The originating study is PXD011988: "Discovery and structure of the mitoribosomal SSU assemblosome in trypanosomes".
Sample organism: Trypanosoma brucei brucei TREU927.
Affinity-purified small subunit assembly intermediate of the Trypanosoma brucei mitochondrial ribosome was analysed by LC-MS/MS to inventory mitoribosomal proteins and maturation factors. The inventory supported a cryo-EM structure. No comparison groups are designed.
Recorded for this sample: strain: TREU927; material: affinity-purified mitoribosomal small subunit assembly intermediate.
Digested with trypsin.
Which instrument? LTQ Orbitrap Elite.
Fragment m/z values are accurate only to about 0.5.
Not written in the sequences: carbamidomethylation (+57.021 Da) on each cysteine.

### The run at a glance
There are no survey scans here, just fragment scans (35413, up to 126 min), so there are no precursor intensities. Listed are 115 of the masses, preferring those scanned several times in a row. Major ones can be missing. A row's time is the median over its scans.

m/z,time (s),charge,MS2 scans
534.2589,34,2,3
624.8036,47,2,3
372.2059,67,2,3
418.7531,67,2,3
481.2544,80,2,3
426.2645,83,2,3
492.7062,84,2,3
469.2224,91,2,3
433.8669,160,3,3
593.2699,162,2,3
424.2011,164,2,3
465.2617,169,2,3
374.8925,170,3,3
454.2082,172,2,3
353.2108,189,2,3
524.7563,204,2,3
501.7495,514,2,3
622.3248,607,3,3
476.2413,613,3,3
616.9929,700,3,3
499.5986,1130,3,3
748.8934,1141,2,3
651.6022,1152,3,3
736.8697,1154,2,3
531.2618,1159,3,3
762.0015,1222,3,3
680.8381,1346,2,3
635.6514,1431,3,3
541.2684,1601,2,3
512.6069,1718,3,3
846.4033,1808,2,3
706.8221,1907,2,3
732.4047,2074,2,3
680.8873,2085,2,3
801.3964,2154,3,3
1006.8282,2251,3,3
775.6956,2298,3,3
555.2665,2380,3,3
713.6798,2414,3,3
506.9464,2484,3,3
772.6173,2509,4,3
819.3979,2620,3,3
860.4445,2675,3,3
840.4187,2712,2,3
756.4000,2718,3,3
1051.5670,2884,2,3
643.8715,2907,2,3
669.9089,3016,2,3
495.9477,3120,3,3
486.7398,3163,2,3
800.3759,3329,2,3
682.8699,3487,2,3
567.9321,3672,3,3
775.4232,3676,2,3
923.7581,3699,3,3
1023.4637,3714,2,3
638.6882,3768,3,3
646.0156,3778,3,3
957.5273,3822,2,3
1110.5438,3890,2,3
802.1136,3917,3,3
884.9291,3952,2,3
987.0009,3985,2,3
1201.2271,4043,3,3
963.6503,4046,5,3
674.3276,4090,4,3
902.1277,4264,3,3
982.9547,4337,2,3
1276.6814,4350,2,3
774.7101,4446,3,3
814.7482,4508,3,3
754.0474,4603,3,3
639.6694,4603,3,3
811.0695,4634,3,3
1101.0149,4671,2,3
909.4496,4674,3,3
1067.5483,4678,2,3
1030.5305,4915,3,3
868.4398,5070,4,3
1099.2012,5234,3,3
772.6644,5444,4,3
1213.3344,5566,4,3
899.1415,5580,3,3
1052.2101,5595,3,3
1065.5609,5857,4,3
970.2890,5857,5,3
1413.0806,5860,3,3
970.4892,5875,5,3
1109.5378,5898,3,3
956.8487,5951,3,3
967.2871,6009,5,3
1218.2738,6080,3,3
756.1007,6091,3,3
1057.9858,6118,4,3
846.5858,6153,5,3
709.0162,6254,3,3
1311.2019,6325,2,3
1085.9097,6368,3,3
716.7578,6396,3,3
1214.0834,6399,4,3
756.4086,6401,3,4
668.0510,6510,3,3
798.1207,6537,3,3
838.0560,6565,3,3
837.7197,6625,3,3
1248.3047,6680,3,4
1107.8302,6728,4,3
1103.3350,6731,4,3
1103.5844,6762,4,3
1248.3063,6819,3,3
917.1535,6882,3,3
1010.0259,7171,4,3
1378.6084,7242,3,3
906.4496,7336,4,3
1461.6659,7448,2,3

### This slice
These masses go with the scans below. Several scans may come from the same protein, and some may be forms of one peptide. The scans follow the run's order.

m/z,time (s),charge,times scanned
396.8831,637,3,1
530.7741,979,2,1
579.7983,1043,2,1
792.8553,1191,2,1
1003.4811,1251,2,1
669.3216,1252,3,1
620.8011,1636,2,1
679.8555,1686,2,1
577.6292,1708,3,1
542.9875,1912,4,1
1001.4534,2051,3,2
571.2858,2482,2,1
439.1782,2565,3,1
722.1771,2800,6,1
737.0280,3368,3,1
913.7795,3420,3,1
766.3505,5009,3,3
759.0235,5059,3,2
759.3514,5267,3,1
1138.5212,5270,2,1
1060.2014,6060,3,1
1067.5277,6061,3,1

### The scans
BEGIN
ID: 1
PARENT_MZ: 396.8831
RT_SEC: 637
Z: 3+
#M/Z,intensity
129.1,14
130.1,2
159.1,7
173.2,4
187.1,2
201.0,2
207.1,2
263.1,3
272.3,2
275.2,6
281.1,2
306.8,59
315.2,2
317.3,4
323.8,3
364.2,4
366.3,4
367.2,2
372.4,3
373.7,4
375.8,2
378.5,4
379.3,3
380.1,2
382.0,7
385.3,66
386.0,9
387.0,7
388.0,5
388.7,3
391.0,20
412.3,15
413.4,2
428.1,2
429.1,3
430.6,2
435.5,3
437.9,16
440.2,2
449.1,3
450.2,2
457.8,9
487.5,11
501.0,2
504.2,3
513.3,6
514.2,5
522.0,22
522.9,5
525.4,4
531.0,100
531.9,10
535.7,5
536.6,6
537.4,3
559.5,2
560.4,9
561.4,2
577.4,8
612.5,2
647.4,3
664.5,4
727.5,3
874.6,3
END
Putative IDs: {"KSVFDSLHQK": 0.99}
Peak annotations: y1-H2O (129.1); y2 (275.2); y5 2+ (306.8); b3 (315.2); y6 2+ (364.2); parent-H2O 3+ (391.0); y3 (412.3); y3 isotope (413.4); y7 2+ (437.9); b8 2+ (457.8); y8 2+ (487.5); b9 2+ or y9-H2O 2+ (522.0); y4 (525.4); y9 2+ (531.0); b5 (577.4); y5 (612.5); b6 (664.5); y6 (727.5)

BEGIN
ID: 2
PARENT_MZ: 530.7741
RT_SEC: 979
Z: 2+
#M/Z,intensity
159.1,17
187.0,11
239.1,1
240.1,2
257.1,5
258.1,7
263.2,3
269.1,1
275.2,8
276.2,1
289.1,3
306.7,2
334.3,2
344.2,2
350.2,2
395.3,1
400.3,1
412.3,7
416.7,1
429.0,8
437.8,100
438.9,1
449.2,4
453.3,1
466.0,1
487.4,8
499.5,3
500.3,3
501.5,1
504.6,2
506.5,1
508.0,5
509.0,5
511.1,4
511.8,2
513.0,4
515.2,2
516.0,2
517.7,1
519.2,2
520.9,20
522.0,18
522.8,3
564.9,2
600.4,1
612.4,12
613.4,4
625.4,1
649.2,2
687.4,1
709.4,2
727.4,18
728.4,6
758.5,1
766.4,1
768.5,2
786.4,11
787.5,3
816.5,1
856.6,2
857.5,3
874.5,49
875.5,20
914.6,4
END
Against scan 1, the neutral mass is about 128.09 Da lighter. The peaks in common include that scan's y2, y3, y5, y6, y7 2+ and y8 2+. Moved by the same mass: that scan's b3 to 187.0 (b2 here), b5 to 449.2 (b4 here).
Putative IDs: {"SVFDSLHQK": 0.99}
Peak annotations: a2 (159.1); b2 (187.0); y2-H2O (257.1); y2-NH3 (258.1); y4 2+ (263.2); y2 (275.2); y3 (412.3); y7 2+ (437.8); b4 (449.2); y8 2+ (487.4); y5 (612.4); y5 isotope (613.4); y6-H2O (709.4); y6 (727.4); y6 isotope (728.4); b7 (786.4); b7 isotope (787.5); y7-NH3 (857.5); y7 (874.5); y7 isotope (875.5); b8 (914.6)

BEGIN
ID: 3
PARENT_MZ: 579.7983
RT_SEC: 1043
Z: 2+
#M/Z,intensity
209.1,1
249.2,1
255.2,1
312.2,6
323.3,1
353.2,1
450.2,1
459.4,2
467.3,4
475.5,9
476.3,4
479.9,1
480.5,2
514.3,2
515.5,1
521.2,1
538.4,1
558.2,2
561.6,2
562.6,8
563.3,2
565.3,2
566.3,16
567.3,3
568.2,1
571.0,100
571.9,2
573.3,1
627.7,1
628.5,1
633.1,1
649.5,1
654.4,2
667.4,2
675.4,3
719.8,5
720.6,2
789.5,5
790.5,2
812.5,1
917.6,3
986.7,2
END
Putative IDs: {"QLQNVTYGVH": 0.99}
Peak annotations: y2 (255.2); y3 (312.2); b4-NH3 (467.3); y4 (475.5); b5-H2O (565.3); b5-NH3 (566.3); b5-NH3 isotope (567.3); parent-H2O 2+ (571.0); b6-NH3 (667.4); y6 (675.4); y7 (789.5); y7 isotope (790.5); y8 (917.6)

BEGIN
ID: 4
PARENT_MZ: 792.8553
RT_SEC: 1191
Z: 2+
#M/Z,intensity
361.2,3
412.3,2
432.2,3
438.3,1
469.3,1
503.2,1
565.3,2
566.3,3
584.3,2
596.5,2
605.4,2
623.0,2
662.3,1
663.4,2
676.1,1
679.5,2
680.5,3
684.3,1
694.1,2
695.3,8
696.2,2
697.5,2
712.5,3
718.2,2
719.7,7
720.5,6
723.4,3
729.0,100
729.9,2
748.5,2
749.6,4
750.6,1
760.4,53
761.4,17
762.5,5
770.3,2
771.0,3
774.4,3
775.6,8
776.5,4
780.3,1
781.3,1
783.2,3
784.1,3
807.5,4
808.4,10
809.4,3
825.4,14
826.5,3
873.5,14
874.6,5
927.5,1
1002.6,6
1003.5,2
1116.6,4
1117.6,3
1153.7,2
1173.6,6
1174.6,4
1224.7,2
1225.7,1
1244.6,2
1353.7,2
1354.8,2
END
Putative IDs: {"GAPDAGNELPCAAEGR": 0.99}
Peak annotations: y3 (361.2); y4 (432.2); b7-NH3 (566.3); y6 (663.4); y13 2+ (680.5); b8-NH3 (695.3); b8-NH3 isotope (696.2); b8 (712.5); y14 2+ (729.0); y7 (760.4); y7 isotope (761.4); parent-H2O 2+ (784.1); b9-H2O (807.5); b9-NH3 (808.4); b9-NH3 isotope (809.4); b9 (825.4); b9 isotope (826.5); y8 (873.5); y8 isotope (874.6); y9 (1002.6); y9 isotope (1003.5); y10 (1116.6); y10 isotope (1117.6); y11 (1173.6); y11 isotope (1174.6); b14 (1353.7); b14 isotope (1354.8)

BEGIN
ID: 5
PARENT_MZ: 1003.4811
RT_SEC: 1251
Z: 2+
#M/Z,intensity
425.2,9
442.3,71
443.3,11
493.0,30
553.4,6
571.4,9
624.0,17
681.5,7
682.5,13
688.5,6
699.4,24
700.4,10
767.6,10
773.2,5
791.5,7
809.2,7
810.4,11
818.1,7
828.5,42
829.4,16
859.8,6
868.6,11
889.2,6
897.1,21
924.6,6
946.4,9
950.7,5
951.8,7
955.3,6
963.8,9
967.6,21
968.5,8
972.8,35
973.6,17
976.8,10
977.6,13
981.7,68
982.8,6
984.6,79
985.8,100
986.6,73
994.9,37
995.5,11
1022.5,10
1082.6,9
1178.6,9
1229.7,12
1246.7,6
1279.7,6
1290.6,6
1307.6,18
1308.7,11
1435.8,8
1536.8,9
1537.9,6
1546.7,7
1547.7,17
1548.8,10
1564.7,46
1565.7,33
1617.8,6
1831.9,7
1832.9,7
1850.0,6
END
Putative IDs: {"NVGTTGTEFDREQEPIGR": 0.99}
Peak annotations: y4-NH3 (425.2); y4 (442.3); y4 isotope (443.3); y5-H2O (553.4); y5 (571.4); y10 2+ (624.0); y6-H2O (681.5); y6-NH3 (682.5); y11 2+ (688.5); y6 (699.4); y6 isotope (700.4); y13 2+ (767.6); y7-H2O (810.4); y14 2+ (818.1); y7 (828.5); y7 isotope (829.4); y15 2+ (868.6); y16 2+ (897.1); y17 2+ (946.4); y8-NH3 (967.6); y8-NH3 isotope (968.5); y8 (984.6); parent-H2O 2+ (994.9); b10 (1022.5); y9-NH3 (1082.6); b11 (1178.6); y10-NH3 (1229.7); y10 (1246.7); a12 (1279.7); b12-NH3 (1290.6); b12 (1307.6); b12 isotope (1308.7); b13 (1435.8); b14-H2O (1546.7); b14-NH3 (1547.7); b14-NH3 isotope (1548.8); b14 (1564.7); b14 isotope (1565.7); y14-NH3 (1617.8); b17 (1831.9); b17 isotope (1832.9)

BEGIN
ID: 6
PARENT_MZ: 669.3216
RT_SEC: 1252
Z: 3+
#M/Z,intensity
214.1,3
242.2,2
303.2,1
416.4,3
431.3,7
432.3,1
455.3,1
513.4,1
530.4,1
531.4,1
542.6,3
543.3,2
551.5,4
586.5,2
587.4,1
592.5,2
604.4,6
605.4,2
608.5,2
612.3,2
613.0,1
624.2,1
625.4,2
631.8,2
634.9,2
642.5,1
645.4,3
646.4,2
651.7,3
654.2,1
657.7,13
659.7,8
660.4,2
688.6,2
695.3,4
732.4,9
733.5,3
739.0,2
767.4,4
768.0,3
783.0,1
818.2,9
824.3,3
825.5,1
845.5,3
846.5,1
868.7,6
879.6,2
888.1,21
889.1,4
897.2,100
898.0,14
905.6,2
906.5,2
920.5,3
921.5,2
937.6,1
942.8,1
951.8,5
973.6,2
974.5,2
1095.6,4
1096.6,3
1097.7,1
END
Same neutral mass as scan 5, at another charge and at about the same time. Shared peaks include that scan's y11 2+, y13 2+, y14 2+, y15 2+ and y16 2+.
Putative IDs: {"NVGTTGTEFDREQEPIGR": 0.99}
Peak annotations: y10 3+ (416.4); b12-H2O 2+ (645.4); y11 2+ (688.6); a8 (732.4); y13 2+ (767.4); y14 2+ (818.2); y15 2+ (868.7); b16 2+ or y16-H2O 2+ (888.1); y16 2+ (897.2)

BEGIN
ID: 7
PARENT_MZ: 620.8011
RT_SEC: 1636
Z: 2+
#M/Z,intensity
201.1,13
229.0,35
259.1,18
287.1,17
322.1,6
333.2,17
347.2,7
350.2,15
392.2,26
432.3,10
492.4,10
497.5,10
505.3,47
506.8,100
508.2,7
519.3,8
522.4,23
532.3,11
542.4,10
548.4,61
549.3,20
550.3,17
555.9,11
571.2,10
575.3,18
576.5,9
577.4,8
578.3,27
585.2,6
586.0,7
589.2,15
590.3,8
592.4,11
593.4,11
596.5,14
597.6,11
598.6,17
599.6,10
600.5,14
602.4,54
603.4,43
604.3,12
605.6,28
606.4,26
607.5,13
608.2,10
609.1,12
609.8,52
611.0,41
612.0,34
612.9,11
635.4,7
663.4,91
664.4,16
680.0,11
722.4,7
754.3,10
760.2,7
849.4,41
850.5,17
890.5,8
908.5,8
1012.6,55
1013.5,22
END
Putative IDs: {"VEYWGSSVTGR": 0.99}
Peak annotations: a2 (201.1); b2 (229.0); y3 (333.2); b3 (392.2); y4 (432.3); y9 2+ (506.8); y5 (519.3); b4 (578.3); b5 (635.4); y7 (663.4); y7 isotope (664.4); b6 (722.4); y8 (849.4); y8 isotope (850.5); b8-H2O (890.5); b8 (908.5); y9 (1012.6); y9 isotope (1013.5)

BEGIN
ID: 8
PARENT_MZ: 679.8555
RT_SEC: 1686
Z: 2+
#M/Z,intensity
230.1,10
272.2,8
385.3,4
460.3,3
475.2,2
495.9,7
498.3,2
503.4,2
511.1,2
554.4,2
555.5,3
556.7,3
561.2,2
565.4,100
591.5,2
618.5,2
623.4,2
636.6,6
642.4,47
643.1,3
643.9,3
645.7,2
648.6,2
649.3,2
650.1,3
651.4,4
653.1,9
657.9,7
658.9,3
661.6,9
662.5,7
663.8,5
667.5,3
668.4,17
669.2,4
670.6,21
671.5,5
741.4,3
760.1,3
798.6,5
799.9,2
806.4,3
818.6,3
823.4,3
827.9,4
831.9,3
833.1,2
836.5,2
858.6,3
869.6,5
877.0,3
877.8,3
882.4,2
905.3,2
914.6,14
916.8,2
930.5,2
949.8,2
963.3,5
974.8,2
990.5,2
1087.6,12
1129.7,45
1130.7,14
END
Putative IDs: {"TQPYAQGDLIPR": 0.99}
Peak annotations: b2 (230.1); y2 (272.2); y3 (385.3); y4 (498.3); y10 2+ (565.4); y7 (798.6); y8 (869.6); b10 (1087.6); y10 (1129.7); y10 isotope (1130.7)

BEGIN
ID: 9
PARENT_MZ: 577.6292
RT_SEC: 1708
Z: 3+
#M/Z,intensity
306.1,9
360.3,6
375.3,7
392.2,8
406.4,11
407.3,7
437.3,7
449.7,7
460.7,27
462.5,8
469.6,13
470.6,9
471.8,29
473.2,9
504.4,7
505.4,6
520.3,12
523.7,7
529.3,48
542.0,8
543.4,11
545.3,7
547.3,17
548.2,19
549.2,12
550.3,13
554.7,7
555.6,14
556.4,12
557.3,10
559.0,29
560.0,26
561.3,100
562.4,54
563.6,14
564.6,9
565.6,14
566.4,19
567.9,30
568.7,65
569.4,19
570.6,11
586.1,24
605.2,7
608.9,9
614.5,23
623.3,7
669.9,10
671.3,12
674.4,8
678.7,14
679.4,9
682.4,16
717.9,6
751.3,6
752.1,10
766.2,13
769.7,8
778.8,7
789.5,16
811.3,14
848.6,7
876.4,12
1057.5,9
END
Putative IDs: {"TVREEPVMDLGETVR": 0.99}
Peak annotations: y3 (375.3); b7 2+ (406.4); y8 2+ (460.7); b8 2+ (471.8); y4 (504.4); b9 2+ (529.3); y10 2+ (559.0); y5 (561.3); b10 2+ (586.1); b11 2+ or y11-H2O 2+ (614.5); y11 2+ (623.3); y6 (674.4); y13 2+ (766.2); b14 2+ (778.8); y7 (789.5); b7 (811.3); b9 (1057.5)

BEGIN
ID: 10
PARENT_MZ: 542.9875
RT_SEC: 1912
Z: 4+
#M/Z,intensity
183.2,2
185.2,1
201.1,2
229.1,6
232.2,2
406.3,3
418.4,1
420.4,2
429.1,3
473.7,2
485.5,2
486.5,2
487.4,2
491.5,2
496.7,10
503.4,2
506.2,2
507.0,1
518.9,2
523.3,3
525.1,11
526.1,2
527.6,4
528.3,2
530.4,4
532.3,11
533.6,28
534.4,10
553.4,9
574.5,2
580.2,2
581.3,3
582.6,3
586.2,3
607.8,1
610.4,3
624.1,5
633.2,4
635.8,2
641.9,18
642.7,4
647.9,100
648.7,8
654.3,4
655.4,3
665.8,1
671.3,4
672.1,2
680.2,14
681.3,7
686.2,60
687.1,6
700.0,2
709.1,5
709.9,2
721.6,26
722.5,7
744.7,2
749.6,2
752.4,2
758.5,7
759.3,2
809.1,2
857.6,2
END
Putative IDs: no reliable match

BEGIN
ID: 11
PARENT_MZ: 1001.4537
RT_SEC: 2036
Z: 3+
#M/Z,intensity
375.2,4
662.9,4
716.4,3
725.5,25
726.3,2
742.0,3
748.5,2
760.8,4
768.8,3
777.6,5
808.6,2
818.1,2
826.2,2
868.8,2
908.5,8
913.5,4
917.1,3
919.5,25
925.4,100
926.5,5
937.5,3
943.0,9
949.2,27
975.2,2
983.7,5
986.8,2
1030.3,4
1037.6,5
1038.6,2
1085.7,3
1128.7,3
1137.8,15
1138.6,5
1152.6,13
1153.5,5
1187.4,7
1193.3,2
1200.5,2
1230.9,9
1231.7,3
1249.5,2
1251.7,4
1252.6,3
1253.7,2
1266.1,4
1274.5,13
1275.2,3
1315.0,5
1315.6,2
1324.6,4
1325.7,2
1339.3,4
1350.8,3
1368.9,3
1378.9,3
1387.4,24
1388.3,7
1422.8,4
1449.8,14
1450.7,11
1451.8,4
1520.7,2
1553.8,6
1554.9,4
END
Putative IDs: {"VGCEDGM[+15.9949]SEERSPALSYQSANTPSKGTK": 0.25, "none of these": 0.75}
Peak annotations: b15 2+ (818.1); b26 3+ (919.5); b17 2+ (943.0)

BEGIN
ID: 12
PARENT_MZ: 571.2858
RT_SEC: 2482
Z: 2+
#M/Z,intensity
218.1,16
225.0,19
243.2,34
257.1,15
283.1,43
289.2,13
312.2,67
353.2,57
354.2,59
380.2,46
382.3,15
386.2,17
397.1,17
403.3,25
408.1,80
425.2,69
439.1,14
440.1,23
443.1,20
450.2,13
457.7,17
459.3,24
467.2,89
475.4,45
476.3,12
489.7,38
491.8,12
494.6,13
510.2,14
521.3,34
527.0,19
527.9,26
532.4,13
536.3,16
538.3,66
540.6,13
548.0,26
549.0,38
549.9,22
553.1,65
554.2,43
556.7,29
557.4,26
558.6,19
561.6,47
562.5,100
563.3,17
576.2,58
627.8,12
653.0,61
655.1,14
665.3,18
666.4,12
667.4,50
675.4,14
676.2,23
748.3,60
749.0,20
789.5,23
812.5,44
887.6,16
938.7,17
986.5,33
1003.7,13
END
Compared with scan 3, this peptide measures about 17.03 Da lighter. Recurring here: that scan's y3, y4, y6 and y7.
Putative IDs: {"[-17.0265]-QLQNVTYGVH": 0.99}
Peak annotations: b2 (225.0); y3 (312.2); b3 (353.2); a4 (439.1); b4-NH3 (450.2); y8 2+ (459.3); b4 (467.2); y4 (475.4); y4 isotope (476.3); parent-H2O 2+ (562.5); y5 (576.2); b6 (667.4); y6 (675.4); y7 (789.5); b7-H2O (812.5); b8 (887.6); b9 (986.5)

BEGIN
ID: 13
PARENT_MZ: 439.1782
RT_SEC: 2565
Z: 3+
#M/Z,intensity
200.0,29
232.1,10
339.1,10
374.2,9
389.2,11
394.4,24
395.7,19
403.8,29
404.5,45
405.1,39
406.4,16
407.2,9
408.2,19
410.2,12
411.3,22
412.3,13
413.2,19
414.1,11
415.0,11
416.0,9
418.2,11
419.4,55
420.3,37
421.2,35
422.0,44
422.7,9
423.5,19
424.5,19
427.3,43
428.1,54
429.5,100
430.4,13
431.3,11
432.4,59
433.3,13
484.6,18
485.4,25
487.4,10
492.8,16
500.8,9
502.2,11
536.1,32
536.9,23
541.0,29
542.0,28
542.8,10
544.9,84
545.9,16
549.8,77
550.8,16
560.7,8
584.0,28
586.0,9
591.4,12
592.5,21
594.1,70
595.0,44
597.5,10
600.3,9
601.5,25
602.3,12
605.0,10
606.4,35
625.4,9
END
Putative IDs: unassigned

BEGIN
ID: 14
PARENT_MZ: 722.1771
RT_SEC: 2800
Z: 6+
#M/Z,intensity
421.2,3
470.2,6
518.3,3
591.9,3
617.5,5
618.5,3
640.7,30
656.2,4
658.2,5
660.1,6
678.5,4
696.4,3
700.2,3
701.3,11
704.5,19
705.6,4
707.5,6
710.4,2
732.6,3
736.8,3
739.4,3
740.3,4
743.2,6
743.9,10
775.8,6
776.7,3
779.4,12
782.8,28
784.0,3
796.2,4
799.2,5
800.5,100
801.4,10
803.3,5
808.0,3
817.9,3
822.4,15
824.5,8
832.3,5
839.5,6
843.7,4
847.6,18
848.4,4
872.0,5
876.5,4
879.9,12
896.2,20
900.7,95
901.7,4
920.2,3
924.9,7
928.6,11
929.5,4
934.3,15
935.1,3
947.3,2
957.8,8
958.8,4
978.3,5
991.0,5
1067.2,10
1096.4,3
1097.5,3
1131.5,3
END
Putative IDs: no reliable match

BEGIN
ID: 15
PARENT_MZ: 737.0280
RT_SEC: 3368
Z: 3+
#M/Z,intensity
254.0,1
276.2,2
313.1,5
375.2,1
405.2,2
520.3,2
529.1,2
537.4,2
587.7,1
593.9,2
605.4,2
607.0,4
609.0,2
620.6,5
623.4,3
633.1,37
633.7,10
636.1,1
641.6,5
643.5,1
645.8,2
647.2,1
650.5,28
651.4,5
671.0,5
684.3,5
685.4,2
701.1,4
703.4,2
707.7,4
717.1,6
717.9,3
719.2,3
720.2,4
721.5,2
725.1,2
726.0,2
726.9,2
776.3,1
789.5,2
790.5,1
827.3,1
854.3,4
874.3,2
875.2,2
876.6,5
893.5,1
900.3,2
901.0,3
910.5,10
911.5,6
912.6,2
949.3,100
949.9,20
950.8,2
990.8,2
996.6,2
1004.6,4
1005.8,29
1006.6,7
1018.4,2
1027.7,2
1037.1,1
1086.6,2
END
Putative IDs: unidentified

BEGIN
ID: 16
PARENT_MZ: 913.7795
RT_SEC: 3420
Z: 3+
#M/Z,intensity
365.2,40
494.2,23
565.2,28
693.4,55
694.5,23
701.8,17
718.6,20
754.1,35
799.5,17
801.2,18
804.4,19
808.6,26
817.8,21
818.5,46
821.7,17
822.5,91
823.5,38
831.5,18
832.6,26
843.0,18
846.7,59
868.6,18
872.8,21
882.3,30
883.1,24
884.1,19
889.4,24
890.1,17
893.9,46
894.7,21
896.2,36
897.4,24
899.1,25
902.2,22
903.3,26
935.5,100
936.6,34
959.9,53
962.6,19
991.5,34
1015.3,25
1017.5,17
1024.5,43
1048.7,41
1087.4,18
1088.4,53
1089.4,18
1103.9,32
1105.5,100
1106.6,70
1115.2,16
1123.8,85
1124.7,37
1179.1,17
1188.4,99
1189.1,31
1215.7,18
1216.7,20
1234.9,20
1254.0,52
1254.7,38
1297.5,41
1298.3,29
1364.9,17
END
Putative IDs: {"YKIEPMAESDTVAAQGLLEQAEMSK": 0.99}
Peak annotations: y3 (365.2); y4 (494.2); y5 (565.2); y6 (693.4); y6 isotope (694.5); b13 2+ (718.6); b14 2+ (754.1); y7-H2O (804.4); b15 2+ (817.8); y7 (822.5); y7 isotope (823.5); b16 2+ (846.7); y17 2+ (889.4); b17 2+ (903.3); y8 (935.5); y8 isotope (936.6); b18 2+ (959.9); b8 (962.6); b19-H2O 2+ (1015.3); b19 2+ (1024.5); y9 (1048.7); b20 2+ (1088.4); y21 2+ (1103.9); y10 (1105.5); y10 isotope (1106.6); b21 2+ (1123.8); b22-H2O 2+ (1179.1); b22 2+ (1188.4); y23-H2O 2+ or y11-H2O (1215.7); b23 2+ (1254.0); b24 2+ (1297.5)

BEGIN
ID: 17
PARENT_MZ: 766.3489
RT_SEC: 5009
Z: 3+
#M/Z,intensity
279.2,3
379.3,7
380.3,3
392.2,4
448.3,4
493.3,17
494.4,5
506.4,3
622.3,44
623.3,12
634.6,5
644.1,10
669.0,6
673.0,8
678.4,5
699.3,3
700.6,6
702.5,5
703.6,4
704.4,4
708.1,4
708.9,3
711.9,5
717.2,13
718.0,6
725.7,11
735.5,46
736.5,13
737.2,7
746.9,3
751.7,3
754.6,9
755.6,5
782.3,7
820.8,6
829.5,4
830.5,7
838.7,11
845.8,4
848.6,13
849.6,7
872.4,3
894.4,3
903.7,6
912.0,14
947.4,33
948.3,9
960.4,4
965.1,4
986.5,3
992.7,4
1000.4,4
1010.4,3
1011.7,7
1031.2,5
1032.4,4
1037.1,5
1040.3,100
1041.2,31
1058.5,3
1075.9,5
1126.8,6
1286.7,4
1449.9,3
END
Putative IDs: {"FAGEANEESTLDYLLENFGR + a sodium ion in place of a proton (+21.982 Da) (site open)": 0.90}
Peak annotations: y3 (379.3); y4 (493.3); y4 isotope (494.4); y8 2+ (506.4); y5 (622.3); y5 isotope (623.3); b12 2+ (644.1); b13 2+ (725.7); y6 (735.5); y6 isotope (736.5); b15 2+ (838.7); y7 (848.6); y7 isotope (849.6); y16 2+ (947.4); y18 2+ (1040.3); b10 (1058.5); y19 2+ (1075.9); y9 (1126.8); b12 (1286.7)

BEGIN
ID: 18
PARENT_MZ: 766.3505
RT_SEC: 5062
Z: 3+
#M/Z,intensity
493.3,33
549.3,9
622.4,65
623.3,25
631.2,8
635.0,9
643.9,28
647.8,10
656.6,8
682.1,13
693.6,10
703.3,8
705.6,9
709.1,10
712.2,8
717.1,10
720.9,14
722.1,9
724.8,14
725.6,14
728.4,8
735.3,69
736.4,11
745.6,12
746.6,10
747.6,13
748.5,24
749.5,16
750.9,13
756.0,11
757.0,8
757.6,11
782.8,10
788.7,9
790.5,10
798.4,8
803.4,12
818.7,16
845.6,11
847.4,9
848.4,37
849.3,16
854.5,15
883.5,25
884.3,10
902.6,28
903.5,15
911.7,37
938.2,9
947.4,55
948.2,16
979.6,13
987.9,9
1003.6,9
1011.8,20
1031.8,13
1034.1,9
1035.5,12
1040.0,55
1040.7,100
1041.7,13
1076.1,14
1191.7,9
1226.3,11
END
The same precursor as scan 17. A modification may sit on another residue here, which would move the fragments between the two sites. Shared peaks include scan 17's b12 2+, y4, y5, y6 and y18 2+.
Putative IDs: {"FAGEANEESTLDYLLENFGR plus a sodium ion in place of a proton (+21.982 Da), site not determined": 0.90}
Peak annotations: y4 (493.3); y5 (622.4); y5 isotope (623.3); b12 2+ (643.9); y11 2+ (682.1); y6 (735.3); y6 isotope (736.4); y7 or b8 (848.4); y14 2+ (854.5); y15 2+ (911.7); y17 2+ or y8 (1011.8); y18 2+ (1040.0)

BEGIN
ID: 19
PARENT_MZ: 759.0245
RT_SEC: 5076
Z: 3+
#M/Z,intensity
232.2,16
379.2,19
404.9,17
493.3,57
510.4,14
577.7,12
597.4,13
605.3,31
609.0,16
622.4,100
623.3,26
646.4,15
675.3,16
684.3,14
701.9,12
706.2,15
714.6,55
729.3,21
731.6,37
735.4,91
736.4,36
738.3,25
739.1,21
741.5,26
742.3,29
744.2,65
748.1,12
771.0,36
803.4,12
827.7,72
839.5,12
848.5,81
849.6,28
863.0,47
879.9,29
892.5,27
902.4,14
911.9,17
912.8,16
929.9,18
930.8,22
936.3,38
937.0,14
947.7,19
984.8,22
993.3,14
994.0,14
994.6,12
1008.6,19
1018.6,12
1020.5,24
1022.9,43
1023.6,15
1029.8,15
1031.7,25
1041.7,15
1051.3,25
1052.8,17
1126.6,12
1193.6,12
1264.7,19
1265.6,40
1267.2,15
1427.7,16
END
Against scan 17, the neutral mass is about 21.97 Da lighter. The peaks in common include scan 17's y3, y4, y5, y6, y7 and y9. Shifted by that mass, divided by the ion's charge: scan 17's b12 to 1264.7, b15 2+ to 827.7, y16 2+ to 936.3.
Putative IDs: {"FAGEANEESTLDYLLENFGR": 0.99}
Peak annotations: y2 (232.2); y3 (379.2); y4 (493.3); y5-NH3 (605.3); y5 (622.4); y5 isotope (623.3); y12 2+ or b13 2+ (714.6); y6 (735.4); y6 isotope (736.4); b14 2+ (771.0); b15 2+ (827.7); y7 (848.5); y7 isotope (849.6); y16 2+ (936.3); b18 2+ (1022.9); b19 2+ (1051.3); y9 (1126.6); b12 (1264.7); y12 or b13 (1427.7)

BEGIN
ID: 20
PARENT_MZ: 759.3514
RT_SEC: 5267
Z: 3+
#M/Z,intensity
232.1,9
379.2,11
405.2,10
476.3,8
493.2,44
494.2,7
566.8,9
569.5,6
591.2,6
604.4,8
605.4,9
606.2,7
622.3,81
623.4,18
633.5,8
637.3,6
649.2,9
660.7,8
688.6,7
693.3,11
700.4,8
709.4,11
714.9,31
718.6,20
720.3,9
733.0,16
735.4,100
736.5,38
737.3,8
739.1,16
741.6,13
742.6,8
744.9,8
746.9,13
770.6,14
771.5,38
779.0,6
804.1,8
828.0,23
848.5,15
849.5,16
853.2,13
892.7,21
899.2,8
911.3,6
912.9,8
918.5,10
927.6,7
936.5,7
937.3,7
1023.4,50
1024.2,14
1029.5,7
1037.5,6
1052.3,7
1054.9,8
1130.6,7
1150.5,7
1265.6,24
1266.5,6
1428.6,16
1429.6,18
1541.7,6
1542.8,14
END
Compared with scan 19, the neutral mass is about 0.98 Da heavier. The peaks in common include that scan's b15 2+, b18 2+, y2, y3, y4, y5, y6 and y7.
Putative IDs: {"FAGEAN[+0.9840]EESTLDYLLENFGR": 0.95}
Peak annotations: y2 (232.1); y3 (379.2); b4 (405.2); y4 (493.2); y4 isotope (494.2); b11-H2O 2+ (566.8); b6 (591.2); y5-H2O (604.4); y5-NH3 (605.4); y5 (622.3); y5 isotope (623.4); b12 2+ (633.5); b7 (720.3); y6 (735.4); y6 isotope (736.5); b14 2+ (771.5); y13 2+ (779.0); b15 2+ (828.0); y7 (848.5); b8 (849.5); b16 2+ (892.7); y16-H2O 2+ (927.6); b18 2+ (1023.4); y18 2+ (1029.5); b10 (1037.5); b11 (1150.5); b12 (1265.6); b12 isotope (1266.5); b13 (1428.6); b13 isotope (1429.6); b14 (1541.7)

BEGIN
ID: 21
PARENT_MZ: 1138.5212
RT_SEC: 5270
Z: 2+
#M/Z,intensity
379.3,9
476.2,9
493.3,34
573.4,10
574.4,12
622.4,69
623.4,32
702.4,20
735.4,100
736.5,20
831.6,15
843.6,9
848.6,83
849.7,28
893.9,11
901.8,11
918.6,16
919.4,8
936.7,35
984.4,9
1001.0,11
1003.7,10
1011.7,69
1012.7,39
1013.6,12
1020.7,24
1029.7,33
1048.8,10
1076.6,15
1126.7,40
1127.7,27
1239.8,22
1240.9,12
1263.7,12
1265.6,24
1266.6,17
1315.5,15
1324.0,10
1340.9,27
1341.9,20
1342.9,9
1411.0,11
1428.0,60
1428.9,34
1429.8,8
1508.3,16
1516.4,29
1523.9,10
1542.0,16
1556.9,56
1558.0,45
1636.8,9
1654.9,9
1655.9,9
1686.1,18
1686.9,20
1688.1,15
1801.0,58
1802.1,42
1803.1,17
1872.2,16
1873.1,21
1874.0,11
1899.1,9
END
Same neutral mass as scan 20, at another charge and at about the same time. Recurring here: that scan's b12, b14, y3, y4, y5, y6, y7 and y18 2+.
Putative IDs: {"FAGEAN[+0.9840]EESTLDYLLENFGR": 0.95}
Peak annotations: y3 (379.3); b5 (476.2); y4 (493.3); b6-H2O (573.4); b6-NH3 (574.4); y5 (622.4); y5 isotope (623.4); b7-H2O (702.4); y6 (735.4); y6 isotope (736.5); b8-H2O or y7-NH3 (831.6); y14 2+ (843.6); y7 (848.6); b9-H2O (918.6); y16 2+ or b9 (936.7); y8 (1011.7); y8 isotope (1012.7); y18-H2O 2+ or b10-NH3 (1020.7); y18 2+ (1029.7); y9 (1126.7); y9 isotope (1127.7); y10 (1239.8); y10 isotope (1240.9); b12 (1265.6); b12 isotope (1266.6); y11 (1340.9); y11 isotope (1341.9); y12 (1428.0); y12 isotope (1428.9); b14-H2O (1523.9); b14 (1542.0); y13 (1556.9); y13 isotope (1558.0); b15-H2O (1636.8); b15 (1654.9); b15 isotope (1655.9); y14 (1686.1); y14 isotope (1686.9); y15 (1801.0); y15 isotope (1802.1); y16 (1872.2); y16 isotope (1873.1)

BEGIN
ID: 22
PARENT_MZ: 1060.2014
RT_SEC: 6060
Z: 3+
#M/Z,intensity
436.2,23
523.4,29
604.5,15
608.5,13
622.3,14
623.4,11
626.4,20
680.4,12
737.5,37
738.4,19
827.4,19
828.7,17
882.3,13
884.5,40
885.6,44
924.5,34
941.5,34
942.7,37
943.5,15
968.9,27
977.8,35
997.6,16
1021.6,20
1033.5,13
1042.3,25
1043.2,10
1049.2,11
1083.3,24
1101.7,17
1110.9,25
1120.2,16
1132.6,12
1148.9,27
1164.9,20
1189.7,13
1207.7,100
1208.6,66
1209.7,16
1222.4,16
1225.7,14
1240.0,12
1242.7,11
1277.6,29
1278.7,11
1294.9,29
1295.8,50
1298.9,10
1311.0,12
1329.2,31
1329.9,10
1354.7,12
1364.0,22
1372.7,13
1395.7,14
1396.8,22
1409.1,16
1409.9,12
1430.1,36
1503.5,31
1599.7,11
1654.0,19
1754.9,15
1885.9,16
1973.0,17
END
Putative IDs: {"IALNTIADEPWALDEMTSPLLFDVSNFR": 0.99}
Peak annotations: y3 (436.2); y4 (523.4); y10 2+ or y5-H2O (604.5); b6-H2O (608.5); y5 (622.3); b6 (626.4); b7-NH3 (680.4); y6 (737.5); y6 isotope (738.4); b15 2+ (827.4); y14 2+ (828.7); y7 (884.5); y15 2+ (885.6); b9-NH3 (924.5); b9 (941.5); y16 2+ (942.7); b18-H2O 2+ or y17 2+ (977.8); y8 (997.6); b10-NH3 (1021.6); y10-H2O (1189.7); y10 (1207.7); y10 isotope (1208.6); y11 (1294.9); b12 (1295.8); y12 (1395.7)

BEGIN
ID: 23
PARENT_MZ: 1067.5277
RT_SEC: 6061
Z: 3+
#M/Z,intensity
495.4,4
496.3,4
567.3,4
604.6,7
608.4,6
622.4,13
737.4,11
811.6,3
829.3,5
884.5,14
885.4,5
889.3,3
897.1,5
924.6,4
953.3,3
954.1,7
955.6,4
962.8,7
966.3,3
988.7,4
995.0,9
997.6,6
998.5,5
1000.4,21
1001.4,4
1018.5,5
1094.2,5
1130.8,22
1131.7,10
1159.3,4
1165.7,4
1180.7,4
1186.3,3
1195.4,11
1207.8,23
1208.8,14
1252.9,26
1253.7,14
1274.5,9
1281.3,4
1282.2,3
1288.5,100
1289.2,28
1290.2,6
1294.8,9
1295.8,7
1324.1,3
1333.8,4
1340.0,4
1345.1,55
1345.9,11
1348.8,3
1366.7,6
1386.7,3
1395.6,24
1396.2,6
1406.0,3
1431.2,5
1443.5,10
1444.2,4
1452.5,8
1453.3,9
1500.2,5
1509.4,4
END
Against scan 22, the neutral mass is about 21.98 Da heavier. Shared peaks include scan 22's y5, y6, y7, y10 and y11. Moved by the same mass, divided by the ion's charge: scan 22's y15 2+ to 897.1.
Putative IDs: {"IALNTIADEPWALDEMTSPLLFDVSNFR, carrying a sodium ion in place of a proton (+21.982 Da) at an undetermined site": 0.90}
Peak annotations: b5-H2O (495.4); b5-NH3 (496.3); b6-H2O (608.4); y5 (622.4); y6 (737.4); y7 (884.5); y7 isotope (885.4); y15 2+ (897.1); y19 2+ (1130.8); b21 2+ (1159.3); y20 2+ (1195.4); y10 (1207.8); y10 isotope (1208.8); y21 2+ (1252.9); y22 2+ (1288.5); y11 (1294.8); y24 2+ or y12 (1395.6); y25-H2O 2+ (1443.5); y25 2+ (1452.5)

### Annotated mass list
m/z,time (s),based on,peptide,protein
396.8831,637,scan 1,KSVFDSLHQK,Uncharacterized protein (Q38CI0)
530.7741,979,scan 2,SVFDSLHQK,Uncharacterized protein (Q38CI0)
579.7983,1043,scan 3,QLQNVTYGVH,Uncharacterized protein (Q38CI0)
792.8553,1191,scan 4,GAPDAGNELPCAAEGR,"Phosphonopyruvate decarboxylase-like protein, putative (Q383Z4)"
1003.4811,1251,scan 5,NVGTTGTEFDREQEPIGR,Uncharacterized protein (Q38CI0)
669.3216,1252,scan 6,NVGTTGTEFDREQEPIGR,Uncharacterized protein (Q38CI0)
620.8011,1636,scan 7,VEYWGSSVTGR,Tb03.28C22.920
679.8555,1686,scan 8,TQPYAQGDLIPR,Tb03.28C22.920
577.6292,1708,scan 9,TVREEPVMDLGETVR,"Phosphonopyruvate decarboxylase-like protein, putative (Q383Z4)"
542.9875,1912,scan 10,no label,-
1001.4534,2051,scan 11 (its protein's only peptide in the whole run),VGCEDGM[+15.9949]SEERSPALSYQSANTPSKGTK (only a guess),"Tb04.2L9.470, if the peptide is right (rests on one peptide)"
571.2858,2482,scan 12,[-17.0265]-QLQNVTYGVH,Uncharacterized protein (Q38CI0)
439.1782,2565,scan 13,no label,-
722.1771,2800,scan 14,no label,-
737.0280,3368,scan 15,no label,-
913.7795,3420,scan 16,YKIEPMAESDTVAAQGLLEQAEMSK,Tb03.28C22.920
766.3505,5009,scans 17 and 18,"FAGEANEESTLDYLLENFGR plus a sodium ion in place of a proton (+21.982 Da), site not determined",Uncharacterized protein (Q38CI0)
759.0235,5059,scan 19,FAGEANEESTLDYLLENFGR,Uncharacterized protein (Q38CI0)
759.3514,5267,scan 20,FAGEAN[+0.9840]EESTLDYLLENFGR,Uncharacterized protein (Q38CI0)
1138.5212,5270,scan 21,FAGEAN[+0.9840]EESTLDYLLENFGR,Uncharacterized protein (Q38CI0)
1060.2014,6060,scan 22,IALNTIADEPWALDEMTSPLLFDVSNFR,Tb03.28C22.920
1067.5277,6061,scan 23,"IALNTIADEPWALDEMTSPLLFDVSNFR, carrying a sodium ion in place of a proton (+21.982 Da) at an undetermined site",Tb03.28C22.920

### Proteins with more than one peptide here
- Scans 1, 2, 3, 5, 6, 12, 17, 18, 19, 20 and 21: 5 peptides of Uncharacterized protein (Tb10.70.7650, Q38CI0). These scans cover residues 449-468, 475-492 and 522-541 of its 541 residues.
- Scans 4 and 9: 2 peptides of Phosphonopyruvate decarboxylase-like protein, putative (Tb11.01.1120, Q383Z4). These scans cover residues 130-145 and 361-375 of its 421 residues.
- Scans 7, 8, 16, 22 and 23: 4 peptides of NADH-ubiquinone oxidoreductase complex I subunit (Tb03.28C22.920, Q57WA2). These scans cover residues 23-45, 100-124 and 229-256 of its 264 residues.